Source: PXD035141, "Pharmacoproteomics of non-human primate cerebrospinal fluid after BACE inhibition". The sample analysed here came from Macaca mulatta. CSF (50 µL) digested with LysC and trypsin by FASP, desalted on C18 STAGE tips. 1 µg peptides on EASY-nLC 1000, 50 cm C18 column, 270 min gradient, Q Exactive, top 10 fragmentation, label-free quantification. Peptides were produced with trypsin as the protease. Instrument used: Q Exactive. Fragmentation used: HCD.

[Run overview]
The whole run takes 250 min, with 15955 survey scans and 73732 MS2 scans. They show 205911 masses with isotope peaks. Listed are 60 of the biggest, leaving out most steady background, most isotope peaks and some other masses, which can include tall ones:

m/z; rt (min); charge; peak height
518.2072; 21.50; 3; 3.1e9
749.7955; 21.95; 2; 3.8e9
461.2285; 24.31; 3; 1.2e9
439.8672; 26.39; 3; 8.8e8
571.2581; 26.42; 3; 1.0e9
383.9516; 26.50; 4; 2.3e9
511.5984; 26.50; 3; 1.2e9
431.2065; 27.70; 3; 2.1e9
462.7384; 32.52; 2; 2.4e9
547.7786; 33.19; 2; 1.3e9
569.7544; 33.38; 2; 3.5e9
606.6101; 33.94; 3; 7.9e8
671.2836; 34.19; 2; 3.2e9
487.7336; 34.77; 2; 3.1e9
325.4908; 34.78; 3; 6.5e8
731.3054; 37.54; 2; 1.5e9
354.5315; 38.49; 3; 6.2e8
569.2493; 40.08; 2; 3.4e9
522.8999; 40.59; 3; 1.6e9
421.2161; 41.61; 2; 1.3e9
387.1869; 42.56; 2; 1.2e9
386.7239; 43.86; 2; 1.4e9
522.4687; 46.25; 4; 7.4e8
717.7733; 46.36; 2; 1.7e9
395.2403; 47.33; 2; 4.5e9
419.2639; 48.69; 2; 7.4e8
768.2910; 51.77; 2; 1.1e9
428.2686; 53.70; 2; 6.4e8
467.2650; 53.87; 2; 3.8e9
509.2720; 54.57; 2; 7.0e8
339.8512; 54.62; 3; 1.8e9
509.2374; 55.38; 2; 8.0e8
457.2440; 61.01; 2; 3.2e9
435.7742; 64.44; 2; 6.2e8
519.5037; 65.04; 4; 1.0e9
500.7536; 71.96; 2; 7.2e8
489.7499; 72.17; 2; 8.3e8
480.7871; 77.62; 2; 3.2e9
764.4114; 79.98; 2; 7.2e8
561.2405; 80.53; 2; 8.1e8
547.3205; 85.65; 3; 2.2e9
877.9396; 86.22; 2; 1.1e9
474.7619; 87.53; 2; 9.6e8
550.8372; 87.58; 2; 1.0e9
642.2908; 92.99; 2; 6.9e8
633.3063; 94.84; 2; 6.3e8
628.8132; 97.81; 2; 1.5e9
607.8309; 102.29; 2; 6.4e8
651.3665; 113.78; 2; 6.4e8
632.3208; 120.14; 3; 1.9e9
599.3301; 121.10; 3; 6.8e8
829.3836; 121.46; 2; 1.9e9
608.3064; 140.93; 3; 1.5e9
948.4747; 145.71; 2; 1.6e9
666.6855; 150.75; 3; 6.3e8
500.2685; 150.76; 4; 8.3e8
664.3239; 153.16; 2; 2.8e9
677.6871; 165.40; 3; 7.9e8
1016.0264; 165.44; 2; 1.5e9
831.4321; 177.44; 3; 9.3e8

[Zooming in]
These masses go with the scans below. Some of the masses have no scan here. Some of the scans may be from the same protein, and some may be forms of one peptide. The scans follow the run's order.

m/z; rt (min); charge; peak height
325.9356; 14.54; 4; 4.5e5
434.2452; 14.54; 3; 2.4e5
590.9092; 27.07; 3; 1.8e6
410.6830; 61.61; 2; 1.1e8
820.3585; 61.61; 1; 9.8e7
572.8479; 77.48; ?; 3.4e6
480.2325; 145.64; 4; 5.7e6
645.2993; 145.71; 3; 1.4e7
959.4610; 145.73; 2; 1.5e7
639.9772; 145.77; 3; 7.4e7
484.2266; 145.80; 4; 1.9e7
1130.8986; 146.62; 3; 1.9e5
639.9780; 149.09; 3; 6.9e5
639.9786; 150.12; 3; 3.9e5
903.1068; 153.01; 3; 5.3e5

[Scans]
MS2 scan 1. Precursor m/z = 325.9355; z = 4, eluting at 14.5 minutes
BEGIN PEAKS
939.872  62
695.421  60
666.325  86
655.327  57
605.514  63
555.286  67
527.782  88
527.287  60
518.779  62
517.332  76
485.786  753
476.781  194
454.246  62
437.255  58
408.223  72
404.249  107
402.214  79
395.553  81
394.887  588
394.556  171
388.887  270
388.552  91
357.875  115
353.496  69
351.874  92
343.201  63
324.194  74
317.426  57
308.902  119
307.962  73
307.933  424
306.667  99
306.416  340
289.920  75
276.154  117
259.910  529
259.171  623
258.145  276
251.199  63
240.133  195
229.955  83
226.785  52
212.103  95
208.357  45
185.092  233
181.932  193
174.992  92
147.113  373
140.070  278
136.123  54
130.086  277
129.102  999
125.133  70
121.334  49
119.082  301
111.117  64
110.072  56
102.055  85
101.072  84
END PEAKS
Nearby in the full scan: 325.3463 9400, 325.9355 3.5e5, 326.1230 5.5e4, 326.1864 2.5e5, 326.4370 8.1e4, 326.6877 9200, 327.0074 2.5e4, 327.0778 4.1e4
Proposed sequence: TQTPRAELKEK
Est. probability: 0.99
Source protein: Prostaglandin-H2 D-isomerase (PTGDS, F7EEW0)
Annotated peaks: [(147.113, "y1"), (276.154, "y2"), (404.249, "y3"), (517.332, "y4"), (259.171, "y4 2+"), (485.786, "y8 2+"), (324.194, "y8 3+"), (357.875, "y9 3+"), (129.102, "y1-H2O"), (130.086, "y1-NH3"), (258.145, "y2-H2O"), (476.781, "y8-H2O 2+"), (212.103, "b2-H2O"), (695.421, "int. PRAELK"), (101.072, "immonium Q"), (102.055, "immonium E")]

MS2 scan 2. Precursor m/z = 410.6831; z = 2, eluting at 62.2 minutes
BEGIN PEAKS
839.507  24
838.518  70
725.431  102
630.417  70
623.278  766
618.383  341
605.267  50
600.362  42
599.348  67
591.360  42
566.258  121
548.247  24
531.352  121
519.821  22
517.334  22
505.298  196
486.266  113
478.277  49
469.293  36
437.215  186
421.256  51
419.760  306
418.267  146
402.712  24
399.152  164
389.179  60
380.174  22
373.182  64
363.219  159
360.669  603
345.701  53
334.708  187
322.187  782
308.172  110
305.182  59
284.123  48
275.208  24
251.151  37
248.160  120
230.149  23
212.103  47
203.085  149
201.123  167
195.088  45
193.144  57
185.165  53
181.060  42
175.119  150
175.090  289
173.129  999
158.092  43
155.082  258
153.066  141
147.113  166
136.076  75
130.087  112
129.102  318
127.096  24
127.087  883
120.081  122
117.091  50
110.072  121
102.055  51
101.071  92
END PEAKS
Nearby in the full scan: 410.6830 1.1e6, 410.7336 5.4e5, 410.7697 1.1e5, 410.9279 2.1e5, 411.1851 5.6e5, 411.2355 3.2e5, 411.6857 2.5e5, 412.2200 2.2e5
Proposed sequence: [Carbamyl]-GPGEDFR
Est. probability: 0.85
Source protein: Prostaglandin-H2 D-isomerase (PTGDS, F7EEW0)
Annotated peaks: [(175.119, "y1"), (322.187, "y2"), (437.215, "y3"), (566.258, "y4"), (623.278, "y5"), (360.669, "y6 2+"), (158.092, "y1-NH3"), (548.247, "y4-H2O"), (605.267, "y5-H2O"), (284.123, "int. PGE"), (399.152, "int. PGED"), (102.055, "immonium E"), (120.081, "immonium F")]

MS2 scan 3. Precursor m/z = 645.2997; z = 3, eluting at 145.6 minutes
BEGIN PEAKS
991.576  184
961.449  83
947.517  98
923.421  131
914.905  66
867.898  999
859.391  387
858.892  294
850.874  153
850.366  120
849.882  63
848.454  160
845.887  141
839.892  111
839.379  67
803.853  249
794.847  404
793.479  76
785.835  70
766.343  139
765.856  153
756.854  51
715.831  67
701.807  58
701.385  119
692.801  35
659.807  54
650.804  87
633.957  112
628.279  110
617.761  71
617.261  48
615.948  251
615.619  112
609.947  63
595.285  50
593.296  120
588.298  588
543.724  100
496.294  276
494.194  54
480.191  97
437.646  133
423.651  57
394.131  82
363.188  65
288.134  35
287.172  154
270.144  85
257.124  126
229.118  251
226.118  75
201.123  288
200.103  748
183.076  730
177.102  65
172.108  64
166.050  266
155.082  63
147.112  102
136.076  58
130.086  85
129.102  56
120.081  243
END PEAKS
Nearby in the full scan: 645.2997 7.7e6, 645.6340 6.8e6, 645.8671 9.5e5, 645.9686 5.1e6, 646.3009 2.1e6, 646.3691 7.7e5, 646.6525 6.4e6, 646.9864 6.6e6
Proposed sequence: AQGFTEDSIVFLPQTDK, carrying a calcium ion in place of two protons (+37.947 Da) at an undetermined site
Est. probability: 0.90
Source protein: Prostaglandin-H2 D-isomerase (PTGDS, F7EEW0)
Annotated peaks: [(147.112, "y1"), (363.188, "y3"), (588.298, "y5"), (701.385, "y6"), (848.454, "y7"), (947.517, "y8"), (650.804, "y11 2+"), (765.856, "y13 2+"), (839.379, "y14 2+"), (867.898, "y15 2+"), (200.103, "b2"), (257.124, "b3"), (129.102, "y1-H2O"), (130.086, "y1-NH3"), (756.854, "y13-H2O 2+"), (858.892, "y15-H2O 2+"), (859.391, "y15-NH3 2+"), (923.421, "y16-NH3 2+"), (183.076, "b2-NH3"), (617.261, "b6-NH3"), (172.108, "a2"), (201.123, "int. SI"), (226.118, "int. PQ"), (120.081, "immonium F")]

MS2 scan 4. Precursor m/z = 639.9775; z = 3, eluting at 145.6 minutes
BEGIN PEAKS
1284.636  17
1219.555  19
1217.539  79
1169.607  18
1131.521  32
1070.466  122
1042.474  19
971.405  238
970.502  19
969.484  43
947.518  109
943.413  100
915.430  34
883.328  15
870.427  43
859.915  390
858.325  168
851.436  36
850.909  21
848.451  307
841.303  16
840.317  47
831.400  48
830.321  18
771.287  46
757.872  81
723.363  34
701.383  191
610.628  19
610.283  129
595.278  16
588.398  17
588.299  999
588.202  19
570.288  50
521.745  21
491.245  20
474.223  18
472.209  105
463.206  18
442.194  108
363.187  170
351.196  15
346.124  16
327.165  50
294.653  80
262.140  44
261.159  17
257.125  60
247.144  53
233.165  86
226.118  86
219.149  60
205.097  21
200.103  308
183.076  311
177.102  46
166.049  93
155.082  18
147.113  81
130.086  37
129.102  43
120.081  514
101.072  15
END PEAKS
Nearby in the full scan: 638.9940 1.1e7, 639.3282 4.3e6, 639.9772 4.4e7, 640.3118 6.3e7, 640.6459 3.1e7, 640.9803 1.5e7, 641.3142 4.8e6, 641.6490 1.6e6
Relative to scan 3, this peptide measures about 15.97 Da lighter. The peaks in common include scan 3's b2, b3, y1, y3, y5, y6, y7 and y8. Moved by the same mass, divided by the ion's charge: that scan's y13 2+ to 757.872, y14 2+ to 831.400, y15 2+ to 859.915.
Proposed sequence: AQGFTEDSIVFLPQTDK with a sodium ion in place of a proton (+21.982 Da) (unlocalised)
Est. probability: 0.90
Source protein: Prostaglandin-H2 D-isomerase (PTGDS, F7EEW0)
Annotated peaks: [(147.113, "y1"), (262.140, "y2"), (363.187, "y3"), (491.245, "y4"), (588.299, "y5"), (294.653, "y5 2+"), (701.383, "y6"), (351.196, "y6 2+"), (848.451, "y7"), (947.518, "y8"), (1284.636, "y11"), (757.872, "y13 2+"), (831.400, "y14 2+"), (859.915, "y15 2+"), (200.103, "b2"), (257.125, "b3"), (771.287, "b7"), (858.325, "b8"), (971.405, "b9"), (1070.466, "b10"), (1217.539, "b11"), (129.102, "y1-H2O"), (130.086, "y1-NH3"), (474.223, "y4-NH3"), (570.288, "y5-H2O"), (850.909, "y15-H2O 2+"), (915.430, "y16-NH3 2+"), (183.076, "b2-NH3"), (840.317, "b8-H2O"), (841.303, "b8-NH3"), (943.413, "a9"), (1042.474, "a10"), (177.102, "int. GF-CO"), (205.097, "int. GF"), (219.149, "int. VF-CO"), (226.118, "int. PQ"), (233.165, "int. FL-CO"), (247.144, "int. VF"), (261.159, "int. FL"), (327.165, "int. PQT"), (442.194, "int. PQTD"), (101.072, "immonium Q"), (120.081, "immonium F")]

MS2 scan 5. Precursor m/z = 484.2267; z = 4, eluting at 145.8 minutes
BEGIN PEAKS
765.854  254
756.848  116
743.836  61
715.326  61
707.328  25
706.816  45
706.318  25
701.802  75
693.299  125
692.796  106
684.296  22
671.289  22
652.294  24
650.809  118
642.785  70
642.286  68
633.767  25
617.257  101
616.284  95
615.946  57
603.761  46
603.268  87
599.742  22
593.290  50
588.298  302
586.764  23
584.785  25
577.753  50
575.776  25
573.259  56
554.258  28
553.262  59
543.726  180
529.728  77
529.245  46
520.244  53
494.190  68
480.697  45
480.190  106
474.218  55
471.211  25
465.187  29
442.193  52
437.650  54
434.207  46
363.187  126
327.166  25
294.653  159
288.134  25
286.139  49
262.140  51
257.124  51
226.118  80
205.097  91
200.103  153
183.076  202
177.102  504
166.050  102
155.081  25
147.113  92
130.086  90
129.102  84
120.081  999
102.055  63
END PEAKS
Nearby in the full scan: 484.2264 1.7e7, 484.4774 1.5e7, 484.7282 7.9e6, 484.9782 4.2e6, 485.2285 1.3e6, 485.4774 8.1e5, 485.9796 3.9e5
The same neutral mass as scan 3, in a different charge state and at about the same time. The peaks in common include scan 3's b2, b3, y1, y3, y5, y11 2+ and y13 2+.
Proposed sequence: AQGFTEDSIVFLPQTDK with a calcium ion in place of two protons (+37.947 Da); the site is not settled
Est. probability: 0.90
Source protein: Prostaglandin-H2 D-isomerase (PTGDS, F7EEW0)
Annotated peaks: [(147.113, "y1"), (262.140, "y2"), (363.187, "y3"), (588.298, "y5"), (294.653, "y5 2+"), (650.809, "y11 2+"), (715.326, "y12 2+"), (765.854, "y13 2+"), (200.103, "b2"), (257.124, "b3"), (129.102, "y1-H2O"), (130.086, "y1-NH3"), (474.218, "y4-NH3"), (286.139, "y5-NH3 2+"), (706.318, "y12-H2O 2+"), (706.816, "y12-NH3 2+"), (756.848, "y13-H2O 2+"), (183.076, "b2-NH3"), (617.257, "b6-NH3"), (177.102, "int. GF-CO"), (205.097, "int. GF"), (226.118, "int. PQ"), (327.166, "int. PQT"), (442.193, "int. PQTD"), (102.055, "immonium E"), (120.081, "immonium F")]

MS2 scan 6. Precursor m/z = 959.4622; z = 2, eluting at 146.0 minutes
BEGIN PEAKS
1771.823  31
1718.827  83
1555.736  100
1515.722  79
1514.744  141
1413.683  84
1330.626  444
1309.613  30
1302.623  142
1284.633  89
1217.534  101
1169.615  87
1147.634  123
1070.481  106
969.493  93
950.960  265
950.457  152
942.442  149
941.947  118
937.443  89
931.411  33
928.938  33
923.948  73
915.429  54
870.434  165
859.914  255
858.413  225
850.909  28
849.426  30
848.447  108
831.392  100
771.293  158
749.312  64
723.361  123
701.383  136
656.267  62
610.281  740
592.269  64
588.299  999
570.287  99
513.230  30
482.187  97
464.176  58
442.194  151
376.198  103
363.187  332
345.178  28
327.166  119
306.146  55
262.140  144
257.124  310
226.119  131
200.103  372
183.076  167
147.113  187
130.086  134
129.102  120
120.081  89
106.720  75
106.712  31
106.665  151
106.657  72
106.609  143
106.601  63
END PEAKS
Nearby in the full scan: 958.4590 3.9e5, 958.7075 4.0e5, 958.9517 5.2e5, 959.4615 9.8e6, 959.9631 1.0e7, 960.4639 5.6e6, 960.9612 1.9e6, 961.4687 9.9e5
Same neutral mass as scan 4, at another charge and at about the same time. Shared peaks include that scan's y1, y2, y3, y5, y6, y7, y11 and y15 2+.
Proposed sequence: AQGFTEDSIVFLPQTDK and a sodium ion in place of a proton (+21.982 Da), position not fixed by the fragments
Est. probability: 0.90
Source protein: Prostaglandin-H2 D-isomerase (PTGDS, F7EEW0)
Annotated peaks: [(147.113, "y1"), (262.140, "y2"), (363.187, "y3"), (588.299, "y5"), (701.383, "y6"), (848.447, "y7"), (1147.634, "y10"), (1284.633, "y11"), (1413.683, "y12"), (1514.744, "y13"), (1718.827, "y15"), (859.914, "y15 2+"), (923.948, "y16 2+"), (200.103, "b2"), (257.124, "b3"), (771.293, "b7"), (1070.481, "b10"), (1217.534, "b11"), (1330.626, "b12"), (1555.736, "b14"), (1771.823, "b16"), (129.102, "y1-H2O"), (130.086, "y1-NH3"), (345.178, "y3-H2O"), (570.287, "y5-H2O"), (850.909, "y15-H2O 2+"), (915.429, "y16-NH3 2+"), (183.076, "b2-NH3"), (950.457, "precursor-H2O 2+"), (950.960, "precursor-NH3 2+"), (226.119, "int. PQ"), (306.146, "int. GFT"), (327.166, "int. PQT"), (442.194, "int. PQTD"), (120.081, "immonium F")]

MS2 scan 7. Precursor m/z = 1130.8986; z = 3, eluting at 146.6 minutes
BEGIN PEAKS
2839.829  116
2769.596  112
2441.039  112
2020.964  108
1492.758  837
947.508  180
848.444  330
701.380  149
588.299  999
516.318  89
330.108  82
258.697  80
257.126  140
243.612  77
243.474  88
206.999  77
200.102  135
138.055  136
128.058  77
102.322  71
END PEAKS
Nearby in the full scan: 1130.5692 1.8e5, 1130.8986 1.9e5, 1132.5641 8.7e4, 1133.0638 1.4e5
Proposed sequence: AELKEKFTAFC[Carbamidomethyl]K[Acetyl]AQGFTEDSIVFLPQTDK
Est. probability: 0.15
Not ruled out: [Acetyl]-AELKEKFTAFC[Carbamidomethyl]KAQGFTEDSIVFLPQTDK, probability 0.15; AELKEK[Acetyl]FTAFC[Carbamidomethyl]KAQGFTEDSIVFLPQTDK, probability 0.15; AELK[Acetyl]EKFTAFC[Carbamidomethyl]KAQGFTEDSIVFLPQTDK, probability 0.15
The fragments leave the site open.
Source protein: Prostaglandin-H2 D-isomerase (PTGDS, F7EEW0), if the peptide is right
Annotated peaks (best match): [(588.299, "y5"), (701.380, "y6"), (848.444, "y7"), (1492.758, "y13"), (947.508, "b8"), (200.102, "int. AQ"), (257.126, "int. AQG")]

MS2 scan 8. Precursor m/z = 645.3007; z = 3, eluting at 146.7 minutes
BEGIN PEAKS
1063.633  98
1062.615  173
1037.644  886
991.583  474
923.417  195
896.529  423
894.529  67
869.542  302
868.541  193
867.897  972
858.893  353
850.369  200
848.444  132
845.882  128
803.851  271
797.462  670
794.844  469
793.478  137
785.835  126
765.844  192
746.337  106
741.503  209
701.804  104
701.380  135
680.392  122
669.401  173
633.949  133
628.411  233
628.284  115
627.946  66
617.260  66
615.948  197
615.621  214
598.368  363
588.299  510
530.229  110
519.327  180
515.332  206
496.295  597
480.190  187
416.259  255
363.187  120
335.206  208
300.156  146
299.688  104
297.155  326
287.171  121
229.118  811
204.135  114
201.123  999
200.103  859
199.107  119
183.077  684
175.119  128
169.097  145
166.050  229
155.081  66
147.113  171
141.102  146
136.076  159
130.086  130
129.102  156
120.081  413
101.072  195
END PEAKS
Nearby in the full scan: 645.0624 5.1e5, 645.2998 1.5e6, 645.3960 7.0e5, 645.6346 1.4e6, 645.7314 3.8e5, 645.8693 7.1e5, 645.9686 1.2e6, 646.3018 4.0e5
Proposed sequence: AQGFTEDSIVFLPQTDK and a calcium ion in place of two protons (+37.947 Da), position not fixed by the fragments
Est. probability: 0.40
Source protein: Prostaglandin-H2 D-isomerase (PTGDS, F7EEW0), if the peptide is right
Annotated peaks: [(147.113, "y1"), (363.187, "y3"), (588.299, "y5"), (701.380, "y6"), (848.444, "y7"), (765.844, "y13 2+"), (867.897, "y15 2+"), (200.103, "b2"), (129.102, "y1-H2O"), (130.086, "y1-NH3"), (858.893, "y15-H2O 2+"), (923.417, "y16-NH3 2+"), (183.077, "b2-NH3"), (617.260, "b6-NH3"), (101.072, "immonium Q"), (120.081, "immonium F")]

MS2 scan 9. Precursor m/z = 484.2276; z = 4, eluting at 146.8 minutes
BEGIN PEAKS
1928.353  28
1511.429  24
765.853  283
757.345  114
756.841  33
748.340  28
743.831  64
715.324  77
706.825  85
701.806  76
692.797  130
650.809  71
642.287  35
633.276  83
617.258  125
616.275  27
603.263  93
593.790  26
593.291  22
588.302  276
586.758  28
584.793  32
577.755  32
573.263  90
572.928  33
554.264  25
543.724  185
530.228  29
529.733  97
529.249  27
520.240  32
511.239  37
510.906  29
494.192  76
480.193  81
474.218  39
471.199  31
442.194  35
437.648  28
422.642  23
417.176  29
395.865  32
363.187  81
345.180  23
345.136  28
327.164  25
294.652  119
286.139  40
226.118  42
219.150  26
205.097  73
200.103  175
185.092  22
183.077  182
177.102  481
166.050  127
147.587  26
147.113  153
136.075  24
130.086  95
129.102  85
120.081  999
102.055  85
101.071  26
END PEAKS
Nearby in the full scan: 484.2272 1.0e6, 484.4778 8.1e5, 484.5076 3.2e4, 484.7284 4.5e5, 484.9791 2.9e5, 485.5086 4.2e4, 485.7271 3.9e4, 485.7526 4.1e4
Proposed sequence: AQGFTEDSIVFLPQTDK with a calcium ion in place of two protons (+37.947 Da) (unlocalised)
Est. probability: 0.40
Source protein: Prostaglandin-H2 D-isomerase (PTGDS, F7EEW0), if the peptide is right
Annotated peaks: [(147.113, "y1"), (363.187, "y3"), (588.302, "y5"), (294.652, "y5 2+"), (650.809, "y11 2+"), (715.324, "y12 2+"), (765.853, "y13 2+"), (200.103, "b2"), (129.102, "y1-H2O"), (130.086, "y1-NH3"), (345.180, "y3-H2O"), (474.218, "y4-NH3"), (286.139, "y5-NH3 2+"), (756.841, "y13-H2O 2+"), (757.345, "y13-NH3 2+"), (183.077, "b2-NH3"), (616.275, "b6-H2O"), (617.258, "b6-NH3"), (177.102, "int. GF-CO"), (205.097, "int. GF"), (226.118, "int. PQ"), (327.164, "int. PQT"), (442.194, "int. PQTD"), (101.071, "immonium Q"), (102.055, "immonium E"), (120.081, "immonium F")]

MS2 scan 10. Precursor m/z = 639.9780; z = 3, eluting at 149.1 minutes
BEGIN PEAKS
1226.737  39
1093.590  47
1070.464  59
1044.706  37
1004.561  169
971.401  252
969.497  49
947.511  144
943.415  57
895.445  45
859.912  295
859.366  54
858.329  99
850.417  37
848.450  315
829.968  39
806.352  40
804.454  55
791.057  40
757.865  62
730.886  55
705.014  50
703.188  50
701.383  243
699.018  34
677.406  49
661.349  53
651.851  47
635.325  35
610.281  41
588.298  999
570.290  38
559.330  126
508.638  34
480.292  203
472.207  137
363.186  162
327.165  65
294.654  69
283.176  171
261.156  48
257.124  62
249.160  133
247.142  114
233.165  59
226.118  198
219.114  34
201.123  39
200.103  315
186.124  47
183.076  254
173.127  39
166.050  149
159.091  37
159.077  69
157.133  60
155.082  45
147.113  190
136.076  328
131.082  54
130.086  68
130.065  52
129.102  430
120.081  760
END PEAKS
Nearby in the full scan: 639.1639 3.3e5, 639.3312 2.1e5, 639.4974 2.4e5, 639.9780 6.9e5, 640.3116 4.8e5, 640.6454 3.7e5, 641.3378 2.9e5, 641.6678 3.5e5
Same precursor as scan 4, but 3 min later. A modification may sit on another residue here, which would move the fragments between the two sites. Recurring here: that scan's y3, y5, y5 2+, y6, y7, y8, y13 2+ and y15 2+.
Proposed sequence: AQGFTEDSIVFLPQTDK + a sodium ion in place of a proton (+21.982 Da) (site open)
Est. probability: 0.90
Source protein: Prostaglandin-H2 D-isomerase (PTGDS, F7EEW0)
Annotated peaks: [(147.113, "y1"), (363.186, "y3"), (588.298, "y5"), (294.654, "y5 2+"), (701.383, "y6"), (848.450, "y7"), (947.511, "y8"), (757.865, "y13 2+"), (859.912, "y15 2+"), (200.103, "b2"), (257.124, "b3"), (858.329, "b8"), (971.401, "b9"), (1070.464, "b10"), (129.102, "y1-H2O"), (130.086, "y1-NH3"), (570.290, "y5-H2O"), (183.076, "b2-NH3"), (943.415, "a9"), (173.127, "int. SI-CO"), (201.123, "int. SI"), (226.118, "int. PQ"), (247.142, "int. VF"), (327.165, "int. PQT"), (120.081, "immonium F")]

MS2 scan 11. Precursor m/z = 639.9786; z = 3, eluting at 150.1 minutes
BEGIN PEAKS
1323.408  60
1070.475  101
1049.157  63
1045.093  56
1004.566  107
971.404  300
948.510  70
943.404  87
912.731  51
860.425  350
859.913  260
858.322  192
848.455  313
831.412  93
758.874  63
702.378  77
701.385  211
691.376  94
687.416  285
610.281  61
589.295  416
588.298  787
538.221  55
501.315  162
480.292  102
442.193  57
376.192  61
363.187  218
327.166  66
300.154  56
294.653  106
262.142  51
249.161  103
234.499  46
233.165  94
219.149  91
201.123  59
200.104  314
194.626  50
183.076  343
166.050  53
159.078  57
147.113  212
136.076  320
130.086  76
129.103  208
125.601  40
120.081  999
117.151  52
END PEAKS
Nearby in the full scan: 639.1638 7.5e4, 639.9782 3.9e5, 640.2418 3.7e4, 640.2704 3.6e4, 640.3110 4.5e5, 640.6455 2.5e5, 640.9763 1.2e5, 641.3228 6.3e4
Same precursor as scan 10. Recurring here: that scan's b10, y1, y3, y5, y5 2+, y6, y7 and y15 2+.
Proposed sequence: AQGFTEDSIVFLPQTDK + a sodium ion in place of a proton (+21.982 Da) (site open)
Est. probability: 0.90
Source protein: Prostaglandin-H2 D-isomerase (PTGDS, F7EEW0)
Annotated peaks: [(147.113, "y1"), (262.142, "y2"), (363.187, "y3"), (588.298, "y5"), (294.653, "y5 2+"), (701.385, "y6"), (848.455, "y7"), (831.412, "y14 2+"), (859.913, "y15 2+"), (200.104, "b2"), (858.322, "b8"), (971.404, "b9"), (1070.475, "b10"), (129.103, "y1-H2O"), (130.086, "y1-NH3"), (183.076, "b2-NH3"), (201.123, "int. SI"), (327.166, "int. PQT"), (442.193, "int. PQTD"), (120.081, "immonium F")]

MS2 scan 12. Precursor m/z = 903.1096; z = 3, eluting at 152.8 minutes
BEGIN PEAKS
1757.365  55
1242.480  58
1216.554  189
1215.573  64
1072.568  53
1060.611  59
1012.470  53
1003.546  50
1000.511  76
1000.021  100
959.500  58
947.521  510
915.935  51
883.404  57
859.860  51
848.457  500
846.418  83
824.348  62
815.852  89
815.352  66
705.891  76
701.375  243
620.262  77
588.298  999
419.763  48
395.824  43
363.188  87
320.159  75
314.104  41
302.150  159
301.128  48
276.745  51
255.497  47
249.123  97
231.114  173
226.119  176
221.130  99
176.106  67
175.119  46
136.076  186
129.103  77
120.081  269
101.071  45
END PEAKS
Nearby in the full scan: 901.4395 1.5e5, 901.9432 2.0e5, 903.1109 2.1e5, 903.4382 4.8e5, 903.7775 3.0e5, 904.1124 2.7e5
Proposed sequence: FTAFC[Carbamidomethyl]K[Carbamidomethyl]AQGFTEDSIVFLPQTDK
Est. probability: 0.35
Source protein: Prostaglandin-H2 D-isomerase (PTGDS, F7EEW0), if the peptide is right
Annotated peaks: [(363.188, "y3"), (588.298, "y5"), (701.375, "y6"), (848.457, "y7"), (947.521, "y8"), (1060.611, "y9"), (249.123, "b2"), (320.159, "b3"), (883.404, "b7"), (1215.573, "b10"), (824.348, "b14 2+"), (129.103, "y1-H2O"), (231.114, "b2-H2O"), (302.150, "b3-H2O"), (815.352, "b14-H2O 2+"), (815.852, "b14-NH3 2+"), (221.130, "a2"), (226.119, "int. PQ"), (101.071, "immonium Q"), (120.081, "immonium F")]

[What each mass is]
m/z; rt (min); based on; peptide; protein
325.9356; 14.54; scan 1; TQTPRAELKEK; PTGDS
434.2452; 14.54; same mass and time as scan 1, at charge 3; TQTPRAELKEK; PTGDS
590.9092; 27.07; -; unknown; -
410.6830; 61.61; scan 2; [Carbamyl]-GPGEDFR; PTGDS
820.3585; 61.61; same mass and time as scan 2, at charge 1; [Carbamyl]-GPGEDFR; PTGDS
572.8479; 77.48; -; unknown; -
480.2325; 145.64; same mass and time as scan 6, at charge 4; AQGFTEDSIVFLPQTDK, carrying a sodium ion in place of a proton (+21.982 Da) at an undetermined site; PTGDS
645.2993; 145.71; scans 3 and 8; AQGFTEDSIVFLPQTDK with a calcium ion in place of two protons (+37.947 Da) (unlocalised); PTGDS
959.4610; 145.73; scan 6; AQGFTEDSIVFLPQTDK, carrying a sodium ion in place of a proton (+21.982 Da) at an undetermined site; PTGDS
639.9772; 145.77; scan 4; AQGFTEDSIVFLPQTDK, carrying a sodium ion in place of a proton (+21.982 Da) at an undetermined site; PTGDS
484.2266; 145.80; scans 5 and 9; AQGFTEDSIVFLPQTDK with a calcium ion in place of two protons (+37.947 Da) (unlocalised); PTGDS
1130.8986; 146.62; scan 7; AELKEKFTAFC[Carbamidomethyl]K[Acetyl]AQGFTEDSIVFLPQTDK (only a guess); PTGDS, if the peptide is right
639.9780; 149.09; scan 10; AQGFTEDSIVFLPQTDK and a sodium ion in place of a proton (+21.982 Da), position not fixed by the fragments; PTGDS
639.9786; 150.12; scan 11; AQGFTEDSIVFLPQTDK plus a sodium ion in place of a proton (+21.982 Da), site not determined; PTGDS
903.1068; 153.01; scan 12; FTAFC[Carbamidomethyl]K[Carbamidomethyl]AQGFTEDSIVFLPQTDK (only a guess); PTGDS, if the peptide is right

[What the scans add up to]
- Scans 1, 2, 3, 4, 5, 6, 10 and 11: 3 peptides of Prostaglandin-H2 D-isomerase (PTGDS, F7EEW0). These scans cover residues 138-144, 152-162 and 169-185 of its 190 residues. Scans 7, 8, 9 and 12 may belong here too.